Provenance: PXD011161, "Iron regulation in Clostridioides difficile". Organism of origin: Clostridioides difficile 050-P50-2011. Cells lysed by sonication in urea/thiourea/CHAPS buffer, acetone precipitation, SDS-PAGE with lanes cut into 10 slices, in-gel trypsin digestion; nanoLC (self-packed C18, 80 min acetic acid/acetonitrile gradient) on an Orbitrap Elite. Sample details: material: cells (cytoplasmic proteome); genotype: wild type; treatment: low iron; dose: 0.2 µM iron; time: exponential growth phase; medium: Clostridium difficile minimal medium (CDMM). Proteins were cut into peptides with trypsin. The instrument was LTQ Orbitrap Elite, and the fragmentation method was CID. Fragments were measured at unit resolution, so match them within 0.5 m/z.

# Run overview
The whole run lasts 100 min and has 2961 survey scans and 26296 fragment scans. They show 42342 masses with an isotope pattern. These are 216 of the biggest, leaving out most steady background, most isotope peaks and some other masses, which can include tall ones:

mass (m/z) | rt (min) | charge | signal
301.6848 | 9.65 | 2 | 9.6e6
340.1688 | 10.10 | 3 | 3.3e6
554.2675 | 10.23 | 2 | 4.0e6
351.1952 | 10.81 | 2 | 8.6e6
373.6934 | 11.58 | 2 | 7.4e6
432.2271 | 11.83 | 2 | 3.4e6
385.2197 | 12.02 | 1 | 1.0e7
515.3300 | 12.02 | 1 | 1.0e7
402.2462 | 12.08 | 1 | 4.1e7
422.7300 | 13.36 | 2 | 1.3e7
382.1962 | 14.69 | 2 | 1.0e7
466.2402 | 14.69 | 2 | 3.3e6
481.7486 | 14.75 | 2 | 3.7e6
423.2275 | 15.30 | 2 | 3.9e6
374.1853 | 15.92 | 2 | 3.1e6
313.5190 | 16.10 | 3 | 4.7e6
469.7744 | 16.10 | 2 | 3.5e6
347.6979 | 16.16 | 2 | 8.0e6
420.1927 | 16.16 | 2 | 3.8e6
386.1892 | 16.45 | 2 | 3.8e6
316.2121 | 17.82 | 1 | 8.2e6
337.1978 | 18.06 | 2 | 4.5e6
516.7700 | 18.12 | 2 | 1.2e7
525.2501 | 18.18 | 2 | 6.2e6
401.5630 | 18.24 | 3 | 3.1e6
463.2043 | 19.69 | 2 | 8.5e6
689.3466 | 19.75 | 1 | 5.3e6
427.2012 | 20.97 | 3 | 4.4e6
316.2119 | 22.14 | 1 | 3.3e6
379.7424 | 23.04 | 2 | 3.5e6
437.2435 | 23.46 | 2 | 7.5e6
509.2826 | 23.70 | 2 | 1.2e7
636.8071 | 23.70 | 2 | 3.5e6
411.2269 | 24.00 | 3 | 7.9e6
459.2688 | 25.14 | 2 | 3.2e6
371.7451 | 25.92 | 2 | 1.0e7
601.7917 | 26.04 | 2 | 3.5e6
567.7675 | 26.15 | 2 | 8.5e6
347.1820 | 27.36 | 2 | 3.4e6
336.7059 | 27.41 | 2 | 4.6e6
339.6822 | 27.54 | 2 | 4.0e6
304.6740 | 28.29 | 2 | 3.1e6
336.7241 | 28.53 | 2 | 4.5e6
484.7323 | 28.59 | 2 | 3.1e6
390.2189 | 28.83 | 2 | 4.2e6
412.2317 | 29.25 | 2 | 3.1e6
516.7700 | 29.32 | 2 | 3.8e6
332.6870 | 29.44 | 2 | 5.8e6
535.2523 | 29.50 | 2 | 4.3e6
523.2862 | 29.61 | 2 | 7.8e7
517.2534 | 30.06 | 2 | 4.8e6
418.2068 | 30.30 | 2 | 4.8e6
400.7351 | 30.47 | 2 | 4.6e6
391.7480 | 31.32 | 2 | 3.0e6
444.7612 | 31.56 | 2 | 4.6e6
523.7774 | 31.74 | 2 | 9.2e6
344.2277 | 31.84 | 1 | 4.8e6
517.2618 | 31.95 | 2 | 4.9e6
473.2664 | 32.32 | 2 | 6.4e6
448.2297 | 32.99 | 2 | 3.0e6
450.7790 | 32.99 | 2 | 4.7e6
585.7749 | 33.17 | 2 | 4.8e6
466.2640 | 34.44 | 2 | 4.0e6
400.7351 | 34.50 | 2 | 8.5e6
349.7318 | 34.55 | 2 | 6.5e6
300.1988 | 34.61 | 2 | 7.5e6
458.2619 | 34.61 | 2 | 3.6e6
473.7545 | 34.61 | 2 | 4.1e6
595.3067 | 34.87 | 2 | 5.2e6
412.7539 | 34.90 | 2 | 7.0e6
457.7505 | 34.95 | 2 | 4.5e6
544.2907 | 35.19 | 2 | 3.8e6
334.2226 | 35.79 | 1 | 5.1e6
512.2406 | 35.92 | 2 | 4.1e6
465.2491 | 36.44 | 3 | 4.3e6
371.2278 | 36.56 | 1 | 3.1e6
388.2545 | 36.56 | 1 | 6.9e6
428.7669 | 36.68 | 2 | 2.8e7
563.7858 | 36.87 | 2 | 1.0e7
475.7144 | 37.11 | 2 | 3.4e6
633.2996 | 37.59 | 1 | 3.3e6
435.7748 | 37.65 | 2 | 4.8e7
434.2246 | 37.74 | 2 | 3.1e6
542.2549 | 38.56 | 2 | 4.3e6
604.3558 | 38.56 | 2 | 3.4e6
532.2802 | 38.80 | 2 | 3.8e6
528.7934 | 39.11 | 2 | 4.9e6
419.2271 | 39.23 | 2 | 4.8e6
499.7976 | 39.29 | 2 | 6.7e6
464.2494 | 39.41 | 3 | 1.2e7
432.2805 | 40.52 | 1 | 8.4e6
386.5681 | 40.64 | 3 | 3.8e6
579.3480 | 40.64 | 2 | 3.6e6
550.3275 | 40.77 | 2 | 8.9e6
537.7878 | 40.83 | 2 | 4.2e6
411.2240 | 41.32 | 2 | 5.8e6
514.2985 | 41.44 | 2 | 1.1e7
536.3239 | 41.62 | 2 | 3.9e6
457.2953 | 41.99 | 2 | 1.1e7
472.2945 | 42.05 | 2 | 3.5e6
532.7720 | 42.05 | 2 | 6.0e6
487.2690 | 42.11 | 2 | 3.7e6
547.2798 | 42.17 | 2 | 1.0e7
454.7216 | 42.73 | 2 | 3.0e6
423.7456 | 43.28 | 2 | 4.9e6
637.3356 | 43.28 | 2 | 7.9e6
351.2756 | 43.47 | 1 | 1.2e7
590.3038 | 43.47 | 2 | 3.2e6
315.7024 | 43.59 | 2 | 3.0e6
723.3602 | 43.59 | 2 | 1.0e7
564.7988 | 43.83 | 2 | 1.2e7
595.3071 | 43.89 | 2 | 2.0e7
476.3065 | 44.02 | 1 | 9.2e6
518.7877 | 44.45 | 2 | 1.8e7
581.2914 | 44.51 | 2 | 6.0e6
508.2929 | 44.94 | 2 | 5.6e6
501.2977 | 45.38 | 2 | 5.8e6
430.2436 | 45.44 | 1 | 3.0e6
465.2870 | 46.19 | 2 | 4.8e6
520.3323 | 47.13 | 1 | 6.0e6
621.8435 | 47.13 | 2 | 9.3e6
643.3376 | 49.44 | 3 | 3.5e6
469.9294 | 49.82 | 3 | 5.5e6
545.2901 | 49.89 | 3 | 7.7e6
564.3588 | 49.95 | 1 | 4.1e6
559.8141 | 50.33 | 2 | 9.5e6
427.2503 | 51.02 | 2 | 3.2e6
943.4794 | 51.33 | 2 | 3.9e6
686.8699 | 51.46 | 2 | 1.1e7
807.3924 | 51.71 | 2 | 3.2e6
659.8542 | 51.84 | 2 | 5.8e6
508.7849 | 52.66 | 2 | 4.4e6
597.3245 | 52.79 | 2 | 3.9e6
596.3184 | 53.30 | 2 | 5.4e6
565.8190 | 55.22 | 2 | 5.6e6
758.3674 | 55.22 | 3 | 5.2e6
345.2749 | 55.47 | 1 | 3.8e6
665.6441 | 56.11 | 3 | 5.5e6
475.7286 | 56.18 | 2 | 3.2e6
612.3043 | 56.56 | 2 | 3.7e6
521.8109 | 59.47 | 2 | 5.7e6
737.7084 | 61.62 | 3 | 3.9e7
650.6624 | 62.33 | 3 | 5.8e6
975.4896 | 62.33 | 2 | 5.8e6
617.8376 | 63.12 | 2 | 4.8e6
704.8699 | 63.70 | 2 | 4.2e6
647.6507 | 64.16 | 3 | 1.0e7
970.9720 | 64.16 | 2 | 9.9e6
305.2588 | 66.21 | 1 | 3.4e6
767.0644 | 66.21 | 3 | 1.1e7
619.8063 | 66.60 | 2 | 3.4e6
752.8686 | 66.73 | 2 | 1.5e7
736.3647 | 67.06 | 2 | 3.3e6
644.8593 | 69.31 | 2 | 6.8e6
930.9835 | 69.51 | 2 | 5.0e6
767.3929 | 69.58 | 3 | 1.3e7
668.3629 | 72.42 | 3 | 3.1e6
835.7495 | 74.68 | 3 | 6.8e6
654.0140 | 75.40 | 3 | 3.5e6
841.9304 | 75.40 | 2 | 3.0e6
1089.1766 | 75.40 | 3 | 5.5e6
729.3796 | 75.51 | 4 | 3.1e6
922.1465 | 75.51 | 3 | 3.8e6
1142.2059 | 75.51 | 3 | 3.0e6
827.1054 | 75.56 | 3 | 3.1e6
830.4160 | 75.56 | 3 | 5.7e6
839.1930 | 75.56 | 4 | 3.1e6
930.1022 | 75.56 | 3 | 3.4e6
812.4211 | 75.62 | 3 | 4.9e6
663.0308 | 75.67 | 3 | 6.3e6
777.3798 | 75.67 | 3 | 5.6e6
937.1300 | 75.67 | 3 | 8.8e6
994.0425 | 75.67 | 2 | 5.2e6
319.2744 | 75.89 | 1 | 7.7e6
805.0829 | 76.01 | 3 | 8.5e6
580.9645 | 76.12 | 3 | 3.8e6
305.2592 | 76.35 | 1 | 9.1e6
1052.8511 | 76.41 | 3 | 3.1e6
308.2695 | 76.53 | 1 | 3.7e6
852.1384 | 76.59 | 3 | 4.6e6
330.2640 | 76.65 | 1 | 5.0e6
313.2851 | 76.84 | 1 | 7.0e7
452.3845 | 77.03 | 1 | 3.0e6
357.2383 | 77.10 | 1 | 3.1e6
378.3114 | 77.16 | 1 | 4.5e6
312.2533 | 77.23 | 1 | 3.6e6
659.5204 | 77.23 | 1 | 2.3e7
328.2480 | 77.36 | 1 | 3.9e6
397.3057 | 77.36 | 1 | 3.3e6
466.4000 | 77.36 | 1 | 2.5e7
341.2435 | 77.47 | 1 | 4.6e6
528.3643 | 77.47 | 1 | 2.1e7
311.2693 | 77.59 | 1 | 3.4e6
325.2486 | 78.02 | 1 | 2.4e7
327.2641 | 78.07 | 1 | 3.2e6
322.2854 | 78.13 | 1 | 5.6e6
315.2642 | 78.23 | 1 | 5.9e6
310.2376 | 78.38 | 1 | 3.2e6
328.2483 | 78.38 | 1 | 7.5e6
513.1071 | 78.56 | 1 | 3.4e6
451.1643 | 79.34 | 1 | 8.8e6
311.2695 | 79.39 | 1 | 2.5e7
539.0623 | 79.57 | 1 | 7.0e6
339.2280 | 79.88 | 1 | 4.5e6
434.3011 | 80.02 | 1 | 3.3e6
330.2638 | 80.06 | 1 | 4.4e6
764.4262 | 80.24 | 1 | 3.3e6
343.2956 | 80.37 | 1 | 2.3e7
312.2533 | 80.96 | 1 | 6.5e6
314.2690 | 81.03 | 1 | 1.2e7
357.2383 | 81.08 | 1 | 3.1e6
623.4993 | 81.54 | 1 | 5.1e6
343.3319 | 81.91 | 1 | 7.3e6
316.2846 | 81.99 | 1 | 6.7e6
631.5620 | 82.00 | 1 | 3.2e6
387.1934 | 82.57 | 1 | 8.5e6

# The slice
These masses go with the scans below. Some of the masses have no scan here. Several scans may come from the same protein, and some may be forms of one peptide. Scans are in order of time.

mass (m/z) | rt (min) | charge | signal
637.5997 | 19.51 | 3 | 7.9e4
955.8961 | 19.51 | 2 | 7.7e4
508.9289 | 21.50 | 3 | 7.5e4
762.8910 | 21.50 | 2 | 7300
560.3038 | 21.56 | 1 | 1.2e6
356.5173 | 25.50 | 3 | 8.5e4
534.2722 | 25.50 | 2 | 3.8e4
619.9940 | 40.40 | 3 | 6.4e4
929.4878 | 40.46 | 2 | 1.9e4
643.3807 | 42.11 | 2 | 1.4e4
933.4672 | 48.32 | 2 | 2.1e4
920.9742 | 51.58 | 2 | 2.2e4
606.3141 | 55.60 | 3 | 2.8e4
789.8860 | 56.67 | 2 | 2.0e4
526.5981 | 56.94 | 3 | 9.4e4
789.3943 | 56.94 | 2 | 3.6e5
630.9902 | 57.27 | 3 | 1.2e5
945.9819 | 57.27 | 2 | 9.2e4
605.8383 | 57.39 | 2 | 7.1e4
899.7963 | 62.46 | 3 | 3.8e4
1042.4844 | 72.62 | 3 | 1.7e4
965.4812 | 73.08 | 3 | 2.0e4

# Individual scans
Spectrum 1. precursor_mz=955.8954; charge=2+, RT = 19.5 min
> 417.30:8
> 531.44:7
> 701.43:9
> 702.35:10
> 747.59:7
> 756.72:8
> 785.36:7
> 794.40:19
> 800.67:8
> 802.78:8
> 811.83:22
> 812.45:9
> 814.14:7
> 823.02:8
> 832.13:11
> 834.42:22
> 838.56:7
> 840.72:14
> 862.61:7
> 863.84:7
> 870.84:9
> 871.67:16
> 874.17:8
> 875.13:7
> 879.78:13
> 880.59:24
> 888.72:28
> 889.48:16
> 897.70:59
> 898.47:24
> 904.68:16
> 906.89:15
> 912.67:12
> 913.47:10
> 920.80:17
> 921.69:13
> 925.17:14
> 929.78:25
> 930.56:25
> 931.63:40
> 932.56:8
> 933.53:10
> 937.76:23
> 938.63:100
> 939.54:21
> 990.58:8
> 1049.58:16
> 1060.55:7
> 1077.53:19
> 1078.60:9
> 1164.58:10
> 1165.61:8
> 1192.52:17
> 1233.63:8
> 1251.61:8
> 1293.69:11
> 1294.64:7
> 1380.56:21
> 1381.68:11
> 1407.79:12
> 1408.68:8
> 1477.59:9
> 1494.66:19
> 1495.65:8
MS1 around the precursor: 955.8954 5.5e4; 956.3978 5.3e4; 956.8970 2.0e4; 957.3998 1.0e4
Leading candidate: TGTDENTDSKDSENQGNV
Conf.: confident
From: Cell shape-determining protein (SAMEA1402399_01051, A0AB74Q9I9)
Peak labels:
y4 417.30
y5 531.44
y9 990.58
y10 1077.53
y11 1192.52
y12 1293.69
y13 1407.79
b8 834.42
b10 1049.58
b11 1164.58
b12 1251.61
b13 1380.56
b14 1494.66
b15++ 811.83
b17++ 897.70
y10-NH3 1060.55
b7-NH3 702.35
b12-H2O 1233.63
b14-NH3 1477.59
y10 M+1 1078.60
b11 M+1 1165.61
y12 M+1 1294.64
b13 M+1 1381.68
y13 M+1 1408.68
b14 M+1 1495.65

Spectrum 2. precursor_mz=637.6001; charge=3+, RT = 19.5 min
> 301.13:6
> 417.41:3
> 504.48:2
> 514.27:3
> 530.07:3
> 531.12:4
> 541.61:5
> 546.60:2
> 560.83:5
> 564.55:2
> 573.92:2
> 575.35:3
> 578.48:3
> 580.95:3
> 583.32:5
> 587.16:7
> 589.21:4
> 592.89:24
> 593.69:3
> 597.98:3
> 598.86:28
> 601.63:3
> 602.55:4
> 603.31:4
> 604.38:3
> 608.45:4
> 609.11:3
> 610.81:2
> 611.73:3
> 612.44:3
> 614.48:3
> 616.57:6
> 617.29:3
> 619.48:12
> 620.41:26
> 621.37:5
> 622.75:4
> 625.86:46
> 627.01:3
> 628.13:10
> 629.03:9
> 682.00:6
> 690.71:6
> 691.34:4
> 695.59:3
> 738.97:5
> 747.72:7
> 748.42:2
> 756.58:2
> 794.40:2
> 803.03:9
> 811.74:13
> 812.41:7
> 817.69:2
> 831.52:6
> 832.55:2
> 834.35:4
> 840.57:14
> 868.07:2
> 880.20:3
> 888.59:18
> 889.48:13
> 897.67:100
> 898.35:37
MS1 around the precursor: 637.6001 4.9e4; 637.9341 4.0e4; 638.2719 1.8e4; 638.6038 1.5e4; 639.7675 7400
The same neutral mass as scan 1, at another charge and at about the same time. Shared peaks include scan 1's b8, b15++ and b17++.
Leading candidate: TGTDENTDSKDSENQGNV
Conf.: confident
From: Cell shape-determining protein (SAMEA1402399_01051, A0AB74Q9I9)
Peak labels:
b8 834.35
b12++ 625.86
b15++ 811.74
b16++ 840.57
b17++ 897.67
b15-H2O++ 803.03
b17-H2O++ 888.59

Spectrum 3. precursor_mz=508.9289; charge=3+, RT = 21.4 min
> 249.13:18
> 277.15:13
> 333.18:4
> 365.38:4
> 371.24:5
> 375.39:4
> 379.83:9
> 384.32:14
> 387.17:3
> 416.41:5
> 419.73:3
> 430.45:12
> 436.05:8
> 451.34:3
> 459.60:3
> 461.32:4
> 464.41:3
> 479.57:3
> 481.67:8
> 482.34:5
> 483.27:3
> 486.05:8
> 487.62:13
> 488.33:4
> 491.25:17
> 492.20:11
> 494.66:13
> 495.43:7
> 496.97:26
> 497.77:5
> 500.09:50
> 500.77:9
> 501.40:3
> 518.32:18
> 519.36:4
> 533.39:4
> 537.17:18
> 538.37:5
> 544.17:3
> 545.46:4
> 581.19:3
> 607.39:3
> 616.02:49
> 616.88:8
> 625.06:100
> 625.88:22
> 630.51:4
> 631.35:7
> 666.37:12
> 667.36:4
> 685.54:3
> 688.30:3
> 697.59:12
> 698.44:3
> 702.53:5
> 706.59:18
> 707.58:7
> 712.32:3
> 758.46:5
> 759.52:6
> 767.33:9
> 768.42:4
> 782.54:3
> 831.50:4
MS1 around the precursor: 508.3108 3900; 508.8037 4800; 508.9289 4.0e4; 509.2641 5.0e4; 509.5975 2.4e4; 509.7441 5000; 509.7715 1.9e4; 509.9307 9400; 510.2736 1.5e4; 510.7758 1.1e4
Leading candidate: LYKQPGATETAAM[Oxidation]K
Conf.: confident
From: Cell shape-determining protein (SAMEA1402399_01051, A0AB74Q9I9)
Peak labels:
y4 436.05
y5 537.17
y6 666.37
y7 767.33
y7++ 384.32
y8++ 419.73
y10++ 496.97
y12++ 625.06
y13++ 706.59
b2 277.15
b4 533.39
b7 758.46
b7++ 379.83
b8++ 430.45
b9++ 494.66
a2 249.13
b12++ or y12-H2O++ 616.02
y5 M+1 538.37
y6 M+1 667.36
y7 M+1 768.42

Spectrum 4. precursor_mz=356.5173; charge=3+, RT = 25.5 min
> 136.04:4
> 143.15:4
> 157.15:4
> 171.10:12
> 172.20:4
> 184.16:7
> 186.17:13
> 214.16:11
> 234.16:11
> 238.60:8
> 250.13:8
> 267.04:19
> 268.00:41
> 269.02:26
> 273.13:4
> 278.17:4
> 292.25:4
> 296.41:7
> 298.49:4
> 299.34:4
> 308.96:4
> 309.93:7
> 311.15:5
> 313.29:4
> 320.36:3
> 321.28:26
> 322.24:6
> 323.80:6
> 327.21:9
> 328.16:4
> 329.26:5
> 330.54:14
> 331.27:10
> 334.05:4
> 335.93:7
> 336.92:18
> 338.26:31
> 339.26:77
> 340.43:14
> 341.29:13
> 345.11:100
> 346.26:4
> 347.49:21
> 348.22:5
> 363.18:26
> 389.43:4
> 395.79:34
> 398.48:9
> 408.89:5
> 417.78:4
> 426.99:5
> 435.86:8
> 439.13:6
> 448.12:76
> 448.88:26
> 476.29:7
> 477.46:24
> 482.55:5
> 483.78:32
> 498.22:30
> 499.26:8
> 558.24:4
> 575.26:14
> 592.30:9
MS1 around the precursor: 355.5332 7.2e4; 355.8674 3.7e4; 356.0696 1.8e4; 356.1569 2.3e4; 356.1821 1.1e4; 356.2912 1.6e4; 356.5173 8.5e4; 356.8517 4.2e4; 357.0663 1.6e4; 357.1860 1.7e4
Leading candidate: NYKDALESK
Conf.: confident
From: Cell shape-determining protein (SAMEA1402399_01051, A0AB74Q9I9)
Peak labels:
y2 234.16
y3 363.18
y4 476.29
y7++ 395.79
y8++ 477.46
b2 278.17
b5 592.30
a2 250.13
imm. Y 136.04

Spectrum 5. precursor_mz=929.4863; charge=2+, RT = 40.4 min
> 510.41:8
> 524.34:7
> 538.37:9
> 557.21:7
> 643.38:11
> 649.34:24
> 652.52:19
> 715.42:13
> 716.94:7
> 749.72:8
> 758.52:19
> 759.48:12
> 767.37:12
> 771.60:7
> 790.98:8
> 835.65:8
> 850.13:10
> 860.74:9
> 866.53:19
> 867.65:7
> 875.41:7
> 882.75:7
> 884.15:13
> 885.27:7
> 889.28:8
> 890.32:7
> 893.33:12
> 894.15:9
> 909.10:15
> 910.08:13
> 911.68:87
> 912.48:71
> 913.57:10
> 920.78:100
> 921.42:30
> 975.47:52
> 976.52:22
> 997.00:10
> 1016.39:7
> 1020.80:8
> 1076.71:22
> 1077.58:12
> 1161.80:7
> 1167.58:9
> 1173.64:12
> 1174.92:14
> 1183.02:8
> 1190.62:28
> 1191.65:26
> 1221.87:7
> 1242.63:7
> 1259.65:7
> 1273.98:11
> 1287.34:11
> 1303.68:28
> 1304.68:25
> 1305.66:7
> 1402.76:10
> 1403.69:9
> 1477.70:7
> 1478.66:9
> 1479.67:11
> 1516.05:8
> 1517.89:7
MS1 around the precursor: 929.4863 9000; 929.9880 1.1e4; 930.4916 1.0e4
Leading candidate: QVDIVINTPTKGNDSTR
Conf.: probable
From: Carbamoyl phosphate synthase large chain (carB1_2, A0AB74R7W3)
Peak labels:
y6 649.34
y9 975.47
y10 1076.71
y11 1190.62
y12 1303.68
y12++ 652.52
y13 1402.76
y14++ 758.52
y11-NH3 1173.64
b5-NH3 538.37
b8-NH3 866.53
b14-H2O 1477.70
precursor-H2O++ 920.78
precursor-NH3++ 921.42
b8-NH3 M+1 867.65
y9 M+1 976.52
y10 M+1 1077.58
y12 M+1 1304.68
y13 M+1 1403.69

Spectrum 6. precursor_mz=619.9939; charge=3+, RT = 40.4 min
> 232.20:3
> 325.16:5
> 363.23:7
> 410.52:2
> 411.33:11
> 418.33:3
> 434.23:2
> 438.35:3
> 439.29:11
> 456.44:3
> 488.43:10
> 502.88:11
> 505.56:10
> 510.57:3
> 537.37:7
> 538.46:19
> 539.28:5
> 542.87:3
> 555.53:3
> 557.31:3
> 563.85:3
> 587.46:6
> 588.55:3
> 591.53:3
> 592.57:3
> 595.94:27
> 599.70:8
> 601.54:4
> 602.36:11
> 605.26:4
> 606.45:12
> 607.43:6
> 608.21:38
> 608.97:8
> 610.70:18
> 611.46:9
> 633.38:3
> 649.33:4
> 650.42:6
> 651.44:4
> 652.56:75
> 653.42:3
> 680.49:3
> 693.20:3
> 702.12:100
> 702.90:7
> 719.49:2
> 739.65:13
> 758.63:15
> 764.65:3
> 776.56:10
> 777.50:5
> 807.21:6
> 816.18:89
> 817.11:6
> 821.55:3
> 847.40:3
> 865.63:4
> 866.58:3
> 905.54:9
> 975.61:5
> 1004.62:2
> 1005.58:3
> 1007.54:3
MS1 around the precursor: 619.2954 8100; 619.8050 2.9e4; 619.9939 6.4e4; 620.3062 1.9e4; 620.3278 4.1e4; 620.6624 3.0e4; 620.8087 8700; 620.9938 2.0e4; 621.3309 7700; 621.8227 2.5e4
Same neutral mass as scan 5, at another charge and at about the same time. Recurring here: that scan's y6, y9, y12++ and y14++.
Leading candidate: QVDIVINTPTKGNDSTR
Conf.: confident
From: Carbamoyl phosphate synthase large chain (carB1_2, A0AB74R7W3)
Peak labels:
y3 363.23
y6 649.33
y9 975.61
y9++ 488.43
y11++ 595.94
y12++ 652.56
y13++ 702.12
y14++ 758.63
y15++ 816.18
b4 456.44
b4-NH3 439.29
b5-H2O 537.37
b6-H2O 650.42
b14-H2O++ 739.65

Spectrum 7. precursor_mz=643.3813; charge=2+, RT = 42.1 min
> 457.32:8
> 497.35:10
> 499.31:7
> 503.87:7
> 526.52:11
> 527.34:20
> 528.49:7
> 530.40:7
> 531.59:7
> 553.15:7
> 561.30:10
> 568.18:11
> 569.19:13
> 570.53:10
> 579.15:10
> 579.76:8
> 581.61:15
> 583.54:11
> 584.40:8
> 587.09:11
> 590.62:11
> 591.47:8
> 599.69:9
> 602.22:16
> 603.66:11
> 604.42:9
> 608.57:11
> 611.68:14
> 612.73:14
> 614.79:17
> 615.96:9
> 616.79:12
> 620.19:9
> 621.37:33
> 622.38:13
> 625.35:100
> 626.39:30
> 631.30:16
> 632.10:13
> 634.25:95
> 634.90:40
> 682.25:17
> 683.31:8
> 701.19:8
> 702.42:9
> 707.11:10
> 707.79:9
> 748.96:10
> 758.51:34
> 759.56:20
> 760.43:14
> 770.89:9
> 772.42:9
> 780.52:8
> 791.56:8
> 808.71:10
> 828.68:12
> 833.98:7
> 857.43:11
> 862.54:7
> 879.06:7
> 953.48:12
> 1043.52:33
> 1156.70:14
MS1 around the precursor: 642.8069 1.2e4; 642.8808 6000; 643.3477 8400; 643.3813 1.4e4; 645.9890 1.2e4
Leading candidate: KLGEVPAIGSVSK selected as M+1
Conf.: confident
From: Cell shape-determining protein (SAMEA1402399_01051, A0AB74Q9I9)
Peak labels:
y8 758.51
y9 857.43
y11 1043.52
y12 1156.70
y12++ 579.15
b5 527.34
b8 808.71
b8-NH3 791.56
a5 499.31
precursor-H2O++ 634.25
b5 M+1 528.49
y8 M+1 759.56

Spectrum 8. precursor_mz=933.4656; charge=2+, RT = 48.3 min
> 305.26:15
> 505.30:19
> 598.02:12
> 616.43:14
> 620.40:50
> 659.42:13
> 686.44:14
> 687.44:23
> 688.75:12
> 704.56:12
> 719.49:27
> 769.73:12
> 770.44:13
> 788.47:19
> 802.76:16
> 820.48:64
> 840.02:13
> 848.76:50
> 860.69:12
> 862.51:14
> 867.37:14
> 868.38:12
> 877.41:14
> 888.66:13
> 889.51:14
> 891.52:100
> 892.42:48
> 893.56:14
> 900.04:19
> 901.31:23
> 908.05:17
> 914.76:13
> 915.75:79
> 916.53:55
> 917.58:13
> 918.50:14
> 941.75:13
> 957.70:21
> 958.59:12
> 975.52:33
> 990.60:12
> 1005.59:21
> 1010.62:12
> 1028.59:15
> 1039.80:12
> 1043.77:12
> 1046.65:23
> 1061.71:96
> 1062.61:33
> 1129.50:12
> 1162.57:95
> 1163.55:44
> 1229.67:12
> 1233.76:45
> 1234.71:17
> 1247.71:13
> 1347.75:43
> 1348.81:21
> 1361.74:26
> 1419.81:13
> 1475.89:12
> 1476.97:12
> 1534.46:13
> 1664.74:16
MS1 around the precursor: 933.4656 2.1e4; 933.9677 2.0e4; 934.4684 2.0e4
Leading candidate: IGYGGANATGIATVDAETGK
Conf.: confident
From: Cell shape-determining protein (SAMEA1402399_01051, A0AB74Q9I9)
Peak labels:
y3 305.26
y5 505.30
y6 620.40
y7 719.49
y8 820.48
y9 891.52
y11 1061.71
y12 1162.57
y13 1233.76
y14 1347.75
y16 1475.89
y18++ 848.76
b10 862.51
b11 975.52
b12 1046.65
b15 1361.74
b7-NH3 616.43
b8-H2O 686.44
b8-NH3 687.44
b9-NH3 788.47
b12-H2O 1028.59
b14-NH3 1229.67
y9 M+1 892.42
y11 M+1 1062.61
y12 M+1 1163.55
y13 M+1 1234.71
y14 M+1 1348.81
y16 M+1 1476.97

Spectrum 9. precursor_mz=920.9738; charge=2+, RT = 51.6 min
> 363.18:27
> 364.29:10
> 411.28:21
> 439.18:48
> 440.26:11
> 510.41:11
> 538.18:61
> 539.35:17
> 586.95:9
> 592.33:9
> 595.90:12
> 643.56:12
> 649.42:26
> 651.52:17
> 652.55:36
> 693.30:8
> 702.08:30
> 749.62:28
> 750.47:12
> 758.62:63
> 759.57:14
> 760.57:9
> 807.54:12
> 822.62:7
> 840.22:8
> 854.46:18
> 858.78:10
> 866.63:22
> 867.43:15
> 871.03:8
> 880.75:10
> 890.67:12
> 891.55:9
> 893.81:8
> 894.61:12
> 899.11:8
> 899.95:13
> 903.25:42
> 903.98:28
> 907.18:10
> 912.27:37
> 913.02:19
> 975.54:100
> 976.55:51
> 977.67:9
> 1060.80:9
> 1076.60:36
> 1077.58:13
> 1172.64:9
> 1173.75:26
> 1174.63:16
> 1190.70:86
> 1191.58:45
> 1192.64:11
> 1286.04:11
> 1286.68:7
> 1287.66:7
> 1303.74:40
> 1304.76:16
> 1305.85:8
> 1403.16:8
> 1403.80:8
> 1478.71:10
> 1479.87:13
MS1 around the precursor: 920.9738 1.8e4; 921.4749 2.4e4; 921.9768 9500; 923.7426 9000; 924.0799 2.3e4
Against scan 5, the neutral mass is about 17.03 Da lighter. The peaks in common include that scan's y6, y9, y10, y11, y12, y12++ and y14++.
Leading candidate: [Gln->pyro-Glu]-QVDIVINTPTKGNDSTR
Conf.: confident
From: Carbamoyl phosphate synthase large chain (carB1_2, A0AB74R7W3)
Peak labels:
y3 363.18
y5 592.33
y6 649.42
y9 975.54
y10 1076.60
y11 1190.70
y11++ 595.90
y12 1303.74
y12++ 652.55
y13++ 702.08
y14++ 758.62
b4 439.18
b5 538.18
b6 651.52
b8 866.63
b14 1478.71
y11-H2O 1172.64
y12-NH3 1286.68
a4 411.28
a5 510.41
precursor-H2O++ 912.27
y3 M+1 364.29
b4 M+1 440.26
b5 M+1 539.35
b8 M+1 867.43
y9 M+1 976.55
y10 M+1 1077.58
y11 M+1 1191.58
y12-NH3 M+1 1287.66
y12 M+1 1304.76

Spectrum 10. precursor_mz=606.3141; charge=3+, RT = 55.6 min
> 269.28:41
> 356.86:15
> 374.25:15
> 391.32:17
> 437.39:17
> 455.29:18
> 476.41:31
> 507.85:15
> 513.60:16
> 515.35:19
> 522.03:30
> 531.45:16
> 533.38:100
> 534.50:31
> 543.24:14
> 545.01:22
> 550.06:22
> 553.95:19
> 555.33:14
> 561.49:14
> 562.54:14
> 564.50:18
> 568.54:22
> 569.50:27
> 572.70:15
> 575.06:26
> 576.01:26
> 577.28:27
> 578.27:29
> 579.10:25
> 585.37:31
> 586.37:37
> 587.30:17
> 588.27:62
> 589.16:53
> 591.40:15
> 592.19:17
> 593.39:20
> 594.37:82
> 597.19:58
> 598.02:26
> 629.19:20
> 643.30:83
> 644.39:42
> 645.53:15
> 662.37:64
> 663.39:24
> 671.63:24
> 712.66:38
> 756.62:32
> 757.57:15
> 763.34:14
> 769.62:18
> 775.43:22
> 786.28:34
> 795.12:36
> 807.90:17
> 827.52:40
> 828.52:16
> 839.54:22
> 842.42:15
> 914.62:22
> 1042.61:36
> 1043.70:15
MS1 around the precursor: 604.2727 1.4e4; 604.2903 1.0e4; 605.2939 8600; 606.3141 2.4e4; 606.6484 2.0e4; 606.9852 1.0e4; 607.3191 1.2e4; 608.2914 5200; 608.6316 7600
Leading candidate: LDNDLKDEVLEGTVTR
Conf.: possible
Other contenders: LDNDLKDEVIEGTVTR, possible
I/L variants: identical fragment masses.
From: Cell shape-determining protein (SAMEA1402399_01051, A0AB74Q9I9)
Peak labels, assuming the first:
y4 476.41
y5 533.38
y6 662.37
y7 775.43
y14++ 795.12
b9 1042.61
b9++ 522.03
b10++ 578.27
b11++ 643.30
y5-H2O 515.35
b10-H2O++ 569.50
b12++ or y12-H2O++ 671.63
y5 M+1 534.50
y6 M+1 663.39
b9 M+1 1043.70

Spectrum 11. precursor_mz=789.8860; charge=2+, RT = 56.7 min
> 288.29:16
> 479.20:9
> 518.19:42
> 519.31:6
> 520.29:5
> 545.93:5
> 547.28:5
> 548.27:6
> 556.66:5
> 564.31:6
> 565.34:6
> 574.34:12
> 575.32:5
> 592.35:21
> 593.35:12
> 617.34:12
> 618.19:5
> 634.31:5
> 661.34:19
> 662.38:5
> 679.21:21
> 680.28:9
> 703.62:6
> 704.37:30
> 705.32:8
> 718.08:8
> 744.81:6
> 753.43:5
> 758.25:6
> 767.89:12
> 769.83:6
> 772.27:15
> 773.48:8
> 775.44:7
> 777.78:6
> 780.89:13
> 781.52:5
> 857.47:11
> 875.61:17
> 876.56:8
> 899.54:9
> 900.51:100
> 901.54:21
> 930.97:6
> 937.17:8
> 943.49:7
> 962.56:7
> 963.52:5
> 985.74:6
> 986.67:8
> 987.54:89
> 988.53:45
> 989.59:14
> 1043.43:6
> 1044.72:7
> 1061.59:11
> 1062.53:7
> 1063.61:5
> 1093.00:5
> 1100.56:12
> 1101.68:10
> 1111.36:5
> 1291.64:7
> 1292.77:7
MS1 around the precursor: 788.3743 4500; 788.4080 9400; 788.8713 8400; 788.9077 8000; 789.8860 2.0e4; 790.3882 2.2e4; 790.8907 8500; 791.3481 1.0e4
Leading candidate: FTDDISPVSVN[Deamidated]DIR
Conf.: probable
From: Cell shape-determining protein (SAMEA1402399_01051, A0AB74Q9I9)
Peak labels:
y2 288.29
y4 518.19
y5 617.34
y6 704.37
y8 900.51
y9 987.54
y10 1100.56
b4 479.20
b5 592.35
b6 679.21
b8 875.61
b9 962.56
b10 1061.59
b12 1291.64
b5-H2O 574.34
b6-H2O 661.34
b7-H2O 758.25
b8-H2O 857.47
b10-H2O 1043.43
a5 564.31
precursor-H2O++ 780.89
y4 M+1 519.31
b5-H2O M+1 575.32
y5 M+1 618.19
b6-H2O M+1 662.38
b6 M+1 680.28
y6 M+1 705.32
b8 M+1 876.56
y8 M+1 901.54
b9 M+1 963.52
y9 M+1 988.53
b10 M+1 1062.53
y10 M+1 1101.68
b12 M+1 1292.77

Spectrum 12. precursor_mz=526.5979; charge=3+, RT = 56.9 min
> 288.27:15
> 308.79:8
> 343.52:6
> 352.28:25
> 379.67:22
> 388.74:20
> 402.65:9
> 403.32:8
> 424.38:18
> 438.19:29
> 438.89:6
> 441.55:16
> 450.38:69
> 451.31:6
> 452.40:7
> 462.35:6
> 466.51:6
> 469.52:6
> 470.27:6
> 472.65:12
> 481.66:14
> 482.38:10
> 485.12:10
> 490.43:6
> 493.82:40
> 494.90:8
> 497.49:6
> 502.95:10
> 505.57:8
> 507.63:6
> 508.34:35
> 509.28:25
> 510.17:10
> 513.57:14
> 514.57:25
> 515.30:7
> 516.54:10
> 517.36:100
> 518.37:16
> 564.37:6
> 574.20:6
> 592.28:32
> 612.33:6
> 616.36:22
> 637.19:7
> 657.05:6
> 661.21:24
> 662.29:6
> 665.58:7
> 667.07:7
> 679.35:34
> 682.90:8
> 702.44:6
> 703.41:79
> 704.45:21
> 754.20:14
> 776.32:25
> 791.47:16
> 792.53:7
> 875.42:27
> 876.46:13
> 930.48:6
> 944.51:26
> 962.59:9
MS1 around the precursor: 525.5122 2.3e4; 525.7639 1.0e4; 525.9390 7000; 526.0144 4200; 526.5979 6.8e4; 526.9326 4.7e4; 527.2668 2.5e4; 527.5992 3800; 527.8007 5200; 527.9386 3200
Compared with scan 11, this peptide measures about 0.99 Da lighter. Shared peaks include scan 11's b5, b6, b8, b9 and y2.
Leading candidate: FTDDISPVSVNDIR
Conf.: confident
From: Cell shape-determining protein (SAMEA1402399_01051, A0AB74Q9I9)
Peak labels:
y2 288.27
y3 403.32
y4 517.36
y5 616.36
y5++ 308.79
y6 703.41
y6++ 352.28
y8++ 450.38
y9++ 493.82
y12++ 665.58
b5 592.28
b6 679.35
b7 776.32
b7++ 388.74
b8 875.42
b8++ 438.19
b9 962.59
b9++ 481.66
b13++ 702.44
b5-H2O 574.20
b7-H2O++ 379.67
b9-H2O 944.51
y4 M+1 518.37
y6 M+1 704.45
b8 M+1 876.46

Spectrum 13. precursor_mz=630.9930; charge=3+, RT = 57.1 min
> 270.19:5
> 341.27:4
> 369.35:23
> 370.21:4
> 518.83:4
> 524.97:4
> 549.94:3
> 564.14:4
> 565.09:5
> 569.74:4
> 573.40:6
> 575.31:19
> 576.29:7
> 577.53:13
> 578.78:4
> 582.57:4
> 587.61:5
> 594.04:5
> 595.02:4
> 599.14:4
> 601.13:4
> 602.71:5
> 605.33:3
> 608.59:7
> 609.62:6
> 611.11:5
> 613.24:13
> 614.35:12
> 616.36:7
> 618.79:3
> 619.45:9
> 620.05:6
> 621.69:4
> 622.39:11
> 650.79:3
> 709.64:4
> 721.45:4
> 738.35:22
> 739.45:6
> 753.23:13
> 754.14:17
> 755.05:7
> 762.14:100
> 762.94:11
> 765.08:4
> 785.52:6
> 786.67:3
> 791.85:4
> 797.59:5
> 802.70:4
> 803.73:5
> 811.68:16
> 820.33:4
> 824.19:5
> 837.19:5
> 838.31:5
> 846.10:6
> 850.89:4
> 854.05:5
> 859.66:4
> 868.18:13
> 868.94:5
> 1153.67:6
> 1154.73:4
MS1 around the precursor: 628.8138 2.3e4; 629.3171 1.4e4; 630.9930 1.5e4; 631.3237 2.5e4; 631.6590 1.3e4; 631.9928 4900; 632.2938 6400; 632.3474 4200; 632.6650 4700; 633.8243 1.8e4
Leading candidate: GVLVPTEGTSLVYGNDNR
Conf.: probable
From: Cell shape-determining protein (SAMEA1402399_01051, A0AB74Q9I9)
Peak labels:
y5 575.31
y6 738.35
y14++ 762.14
y15++ 811.68
y16++ 868.18
b3 270.19
b4 369.35
b12 1153.67
b12++ 577.53
b4 M+1 370.21
y5 M+1 576.29
y6 M+1 739.45
b12 M+1 1154.73

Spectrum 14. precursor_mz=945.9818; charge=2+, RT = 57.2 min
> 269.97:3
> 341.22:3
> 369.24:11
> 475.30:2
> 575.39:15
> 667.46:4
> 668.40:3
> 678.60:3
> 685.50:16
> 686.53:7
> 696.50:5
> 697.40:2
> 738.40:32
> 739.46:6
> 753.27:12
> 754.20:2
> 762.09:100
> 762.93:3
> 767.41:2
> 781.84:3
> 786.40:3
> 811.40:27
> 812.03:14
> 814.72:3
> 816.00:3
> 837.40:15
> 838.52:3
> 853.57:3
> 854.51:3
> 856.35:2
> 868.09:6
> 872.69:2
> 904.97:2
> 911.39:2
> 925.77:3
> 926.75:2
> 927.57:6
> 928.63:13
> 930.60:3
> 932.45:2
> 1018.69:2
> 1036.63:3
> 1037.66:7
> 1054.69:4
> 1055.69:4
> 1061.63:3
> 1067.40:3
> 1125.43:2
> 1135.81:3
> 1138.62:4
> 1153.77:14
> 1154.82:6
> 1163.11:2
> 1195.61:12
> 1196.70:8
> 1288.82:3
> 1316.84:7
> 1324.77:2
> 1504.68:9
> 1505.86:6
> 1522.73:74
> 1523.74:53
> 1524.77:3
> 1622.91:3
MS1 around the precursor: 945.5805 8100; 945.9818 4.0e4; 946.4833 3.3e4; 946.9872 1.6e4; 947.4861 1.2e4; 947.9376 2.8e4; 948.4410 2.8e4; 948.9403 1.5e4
Same neutral mass as scan 13, in a different charge state and at about the same time. The peaks in common include scan 13's b4, b12, y5, y6, y14++, y15++ and y16++.
Leading candidate: GVLVPTEGTSLVYGNDNR
Conf.: confident
From: Cell shape-determining protein (SAMEA1402399_01051, A0AB74Q9I9)
Peak labels:
y5 575.39
y6 738.40
y7 837.40
y9 1037.66
y10 1138.62
y11 1195.61
y12 1324.77
y14 1522.73
y14++ 762.09
y15++ 811.40
y16++ 868.09
b4 369.24
b7 696.50
b9 854.51
b11 1054.69
b12 1153.77
b13 1316.84
y8-H2O 932.45
y14-H2O 1504.68
b7-H2O 678.60
b11-H2O 1036.63
b12-H2O 1135.81
a4 341.22
a13 1288.82
b8 or y14-H2O++ 753.27
b7 M+1 697.40
y6 M+1 739.46
y7 M+1 838.52
b12 M+1 1154.82
y11 M+1 1196.70
y14 M+1 1523.74

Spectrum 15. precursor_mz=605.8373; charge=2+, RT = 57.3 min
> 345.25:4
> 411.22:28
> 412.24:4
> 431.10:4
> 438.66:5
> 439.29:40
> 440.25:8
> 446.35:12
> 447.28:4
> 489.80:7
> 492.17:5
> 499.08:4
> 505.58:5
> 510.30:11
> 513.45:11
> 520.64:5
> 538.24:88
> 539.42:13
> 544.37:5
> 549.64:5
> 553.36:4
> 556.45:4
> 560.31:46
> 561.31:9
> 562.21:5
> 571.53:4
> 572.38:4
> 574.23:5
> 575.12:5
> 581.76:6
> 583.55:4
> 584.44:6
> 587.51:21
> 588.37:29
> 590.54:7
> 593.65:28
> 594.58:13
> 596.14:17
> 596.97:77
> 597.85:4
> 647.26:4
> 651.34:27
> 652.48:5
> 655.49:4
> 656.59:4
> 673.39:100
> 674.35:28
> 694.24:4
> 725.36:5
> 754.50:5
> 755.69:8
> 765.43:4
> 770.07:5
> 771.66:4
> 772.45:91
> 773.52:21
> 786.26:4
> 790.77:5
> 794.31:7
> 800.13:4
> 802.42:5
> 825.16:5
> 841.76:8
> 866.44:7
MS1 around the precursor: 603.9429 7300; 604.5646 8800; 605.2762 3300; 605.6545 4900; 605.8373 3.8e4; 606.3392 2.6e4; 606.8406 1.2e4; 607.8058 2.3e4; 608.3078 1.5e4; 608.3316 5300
Compared with scan 9, this peptide measures about 630.27 Da lighter. The peaks in common include that scan's b4, b5, b6 and b8. Moved by the same mass: scan 9's y9 to 345.25 (y3 here), y10 to 446.35 (y4 here), y11 to 560.31 (y5 here), y12 to 673.39 (y6 here).
Leading candidate: [Gln->pyro-Glu]-QVDIVINTPTK
Conf.: probable
From: Carbamoyl phosphate synthase large chain (carB1_2, A0AB74R7W3)
Peak labels:
y3 345.25
y4 446.35
y5 560.31
y6 673.39
y7 772.45
b4 439.29
b5 538.24
b6 651.34
b7 765.43
b8 866.44
y7-H2O 754.50
a4 411.22
a5 510.30
precursor-H2O++ 596.97
b4 M+1 440.25
y4 M+1 447.28
b5 M+1 539.42
y5 M+1 561.31
b6 M+1 652.48
y6 M+1 674.35
y7 M+1 773.52

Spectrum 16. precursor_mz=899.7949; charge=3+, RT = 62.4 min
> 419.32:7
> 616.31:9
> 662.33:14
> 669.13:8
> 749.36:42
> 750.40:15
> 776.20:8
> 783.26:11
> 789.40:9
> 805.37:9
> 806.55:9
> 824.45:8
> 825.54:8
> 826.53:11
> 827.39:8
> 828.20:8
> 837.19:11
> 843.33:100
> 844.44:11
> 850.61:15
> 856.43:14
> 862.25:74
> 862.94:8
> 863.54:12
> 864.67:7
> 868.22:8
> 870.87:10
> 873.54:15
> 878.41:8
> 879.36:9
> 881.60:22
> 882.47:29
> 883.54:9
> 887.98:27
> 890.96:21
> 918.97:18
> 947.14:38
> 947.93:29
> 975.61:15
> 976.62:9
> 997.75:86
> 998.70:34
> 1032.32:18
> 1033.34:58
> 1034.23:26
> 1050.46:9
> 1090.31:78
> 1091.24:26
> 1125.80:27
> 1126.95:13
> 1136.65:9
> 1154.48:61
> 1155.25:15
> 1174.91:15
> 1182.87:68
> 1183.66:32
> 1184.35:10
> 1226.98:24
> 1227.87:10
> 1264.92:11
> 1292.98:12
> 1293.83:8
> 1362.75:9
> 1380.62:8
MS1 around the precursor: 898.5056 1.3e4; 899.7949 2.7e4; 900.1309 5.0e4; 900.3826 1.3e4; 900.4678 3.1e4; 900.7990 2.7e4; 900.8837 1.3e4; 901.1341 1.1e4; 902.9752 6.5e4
Leading candidate: IGYGGANATGIATVDAETGKINVYDVK
Conf.: confident
From: Cell shape-determining protein (SAMEA1402399_01051, A0AB74Q9I9)
Peak labels:
y7 850.61
y10 1136.65
y12++ 669.13
y14++ 776.20
y15++ 826.53
y17++ 918.97
y18++ 947.14
y19++ 997.75
y20++ 1033.34
y21++ 1090.31
y22++ 1125.80
y23++ 1154.48
y24++ 1182.87
y25+++ 843.33
y26++ 1292.98
b9 805.37
b11 975.61
b25++ 1226.98
b7-NH3 616.31
b11 M+1 976.62

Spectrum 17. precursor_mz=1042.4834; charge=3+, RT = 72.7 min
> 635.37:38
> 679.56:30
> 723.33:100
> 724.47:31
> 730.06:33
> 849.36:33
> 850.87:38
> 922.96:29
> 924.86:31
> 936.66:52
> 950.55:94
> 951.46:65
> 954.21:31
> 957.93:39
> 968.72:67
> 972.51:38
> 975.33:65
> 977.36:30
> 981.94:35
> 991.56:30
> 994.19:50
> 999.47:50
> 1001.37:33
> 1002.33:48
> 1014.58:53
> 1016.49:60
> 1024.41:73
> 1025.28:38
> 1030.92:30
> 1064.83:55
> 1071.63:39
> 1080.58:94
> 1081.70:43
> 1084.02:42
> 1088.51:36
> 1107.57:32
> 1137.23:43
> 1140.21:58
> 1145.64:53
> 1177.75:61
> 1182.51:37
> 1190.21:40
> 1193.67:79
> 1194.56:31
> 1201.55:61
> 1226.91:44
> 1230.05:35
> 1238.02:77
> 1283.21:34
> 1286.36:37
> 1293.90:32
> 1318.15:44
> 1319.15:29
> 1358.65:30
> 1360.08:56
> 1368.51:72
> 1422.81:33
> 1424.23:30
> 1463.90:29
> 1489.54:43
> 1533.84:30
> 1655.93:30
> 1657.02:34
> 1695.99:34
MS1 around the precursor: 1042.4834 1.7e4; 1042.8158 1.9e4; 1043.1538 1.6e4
Leading candidate: ISYSKEESGVIEM[Oxidation]SEFDNLNIANFEDK selected as M+1
Conf.: probable
From: Cell shape-determining protein (SAMEA1402399_01051, A0AB74Q9I9)
Peak labels:
y6 723.33
y8 950.55
y10 1177.75
y14 1655.93
b10 1080.58
b11 1193.67
b21++ 1201.55
b24-H2O++ 1358.65
y6 M+1 724.47
y8 M+1 951.46
b10 M+1 1081.70
b11 M+1 1194.56
y14 M+1 1657.02

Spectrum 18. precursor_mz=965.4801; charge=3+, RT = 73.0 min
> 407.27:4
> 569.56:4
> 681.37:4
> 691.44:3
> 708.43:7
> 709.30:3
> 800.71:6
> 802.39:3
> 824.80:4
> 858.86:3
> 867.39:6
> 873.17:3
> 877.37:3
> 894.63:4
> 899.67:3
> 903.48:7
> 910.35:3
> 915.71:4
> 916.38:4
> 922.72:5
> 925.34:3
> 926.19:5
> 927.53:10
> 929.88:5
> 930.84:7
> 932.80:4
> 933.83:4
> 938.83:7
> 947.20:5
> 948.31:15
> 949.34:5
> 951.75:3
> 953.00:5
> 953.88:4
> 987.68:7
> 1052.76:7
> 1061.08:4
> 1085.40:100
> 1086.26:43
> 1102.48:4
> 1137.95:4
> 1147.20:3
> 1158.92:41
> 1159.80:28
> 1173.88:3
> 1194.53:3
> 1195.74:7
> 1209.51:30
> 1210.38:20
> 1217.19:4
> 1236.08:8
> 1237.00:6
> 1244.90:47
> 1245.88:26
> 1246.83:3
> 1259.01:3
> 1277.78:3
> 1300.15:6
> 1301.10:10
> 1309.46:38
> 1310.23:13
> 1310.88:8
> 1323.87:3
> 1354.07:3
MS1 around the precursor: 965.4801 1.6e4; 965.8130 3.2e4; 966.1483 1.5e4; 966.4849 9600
Leading candidate: NYEATFPVM[Oxidation]YNILGQPTYVSSLKDK
Conf.: probable
From: Cell shape-determining protein (SAMEA1402399_01051, A0AB74Q9I9)
Peak labels:
y19++ 1085.40
y20++ 1158.92
y21++ 1209.51
y22++ 1244.90
y23++ 1309.46
y24+++ 927.53
b3 407.27
y22-NH3++ or y22-H2O++ 1236.08

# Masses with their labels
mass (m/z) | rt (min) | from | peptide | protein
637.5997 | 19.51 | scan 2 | TGTDENTDSKDSENQGNV | Cell shape-determining protein (A0AB74Q9I9)
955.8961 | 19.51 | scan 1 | TGTDENTDSKDSENQGNV | Cell shape-determining protein (A0AB74Q9I9)
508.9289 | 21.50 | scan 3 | LYKQPGATETAAM[Oxidation]K | Cell shape-determining protein (A0AB74Q9I9)
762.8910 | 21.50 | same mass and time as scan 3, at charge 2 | LYKQPGATETAAM[Oxidation]K | Cell shape-determining protein (A0AB74Q9I9)
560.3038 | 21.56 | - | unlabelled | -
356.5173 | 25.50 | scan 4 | NYKDALESK | Cell shape-determining protein (A0AB74Q9I9)
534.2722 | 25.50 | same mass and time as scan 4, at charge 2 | NYKDALESK | Cell shape-determining protein (A0AB74Q9I9)
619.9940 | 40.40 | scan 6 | QVDIVINTPTKGNDSTR | Carbamoyl phosphate synthase large chain (A0AB74R7W3)
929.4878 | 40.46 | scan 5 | QVDIVINTPTKGNDSTR | Carbamoyl phosphate synthase large chain (A0AB74R7W3)
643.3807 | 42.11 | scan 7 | KLGEVPAIGSVSK selected as M+1 | Cell shape-determining protein (A0AB74Q9I9)
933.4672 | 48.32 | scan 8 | IGYGGANATGIATVDAETGK | Cell shape-determining protein (A0AB74Q9I9)
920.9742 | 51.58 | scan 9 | [Gln->pyro-Glu]-QVDIVINTPTKGNDSTR | Carbamoyl phosphate synthase large chain (A0AB74R7W3)
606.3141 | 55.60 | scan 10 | LDNDLKDEVLEGTVTR (I or L uncertain) | Cell shape-determining protein (A0AB74Q9I9)
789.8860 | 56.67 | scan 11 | FTDDISPVSVN[Deamidated]DIR | Cell shape-determining protein (A0AB74Q9I9)
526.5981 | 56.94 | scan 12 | FTDDISPVSVNDIR | Cell shape-determining protein (A0AB74Q9I9)
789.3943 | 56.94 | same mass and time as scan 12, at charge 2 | FTDDISPVSVNDIR | Cell shape-determining protein (A0AB74Q9I9)
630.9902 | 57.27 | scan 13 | GVLVPTEGTSLVYGNDNR | Cell shape-determining protein (A0AB74Q9I9)
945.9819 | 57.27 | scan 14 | GVLVPTEGTSLVYGNDNR | Cell shape-determining protein (A0AB74Q9I9)
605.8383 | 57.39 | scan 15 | [Gln->pyro-Glu]-QVDIVINTPTK | Carbamoyl phosphate synthase large chain (A0AB74R7W3)
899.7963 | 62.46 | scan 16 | IGYGGANATGIATVDAETGKINVYDVK | Cell shape-determining protein (A0AB74Q9I9)
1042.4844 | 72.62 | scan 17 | ISYSKEESGVIEM[Oxidation]SEFDNLNIANFEDK selected as M+1 | Cell shape-determining protein (A0AB74Q9I9)
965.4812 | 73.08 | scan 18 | NYEATFPVM[Oxidation]YNILGQPTYVSSLKDK | Cell shape-determining protein (A0AB74Q9I9)

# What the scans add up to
- Scans 1, 2, 3, 4, 7, 8, 10, 11, 12, 13, 14, 16, 17 and 18: 11 peptides of Cell shape-determining protein (SAMEA1402399_01051, A0AB74Q9I9). These scans cover residues 104-117, 131-143, 254-280, 318-335, 366-379, 389-413, 443-451, 457-472, 517-543 and 549-566 of its 566 residues.
- Scans 5, 6, 9 and 15: 2 peptides of Carbamoyl phosphate synthase large chain (carB1_2, A0AB74R7W3). These scans cover residues 1006-1022 of its 1068 residues.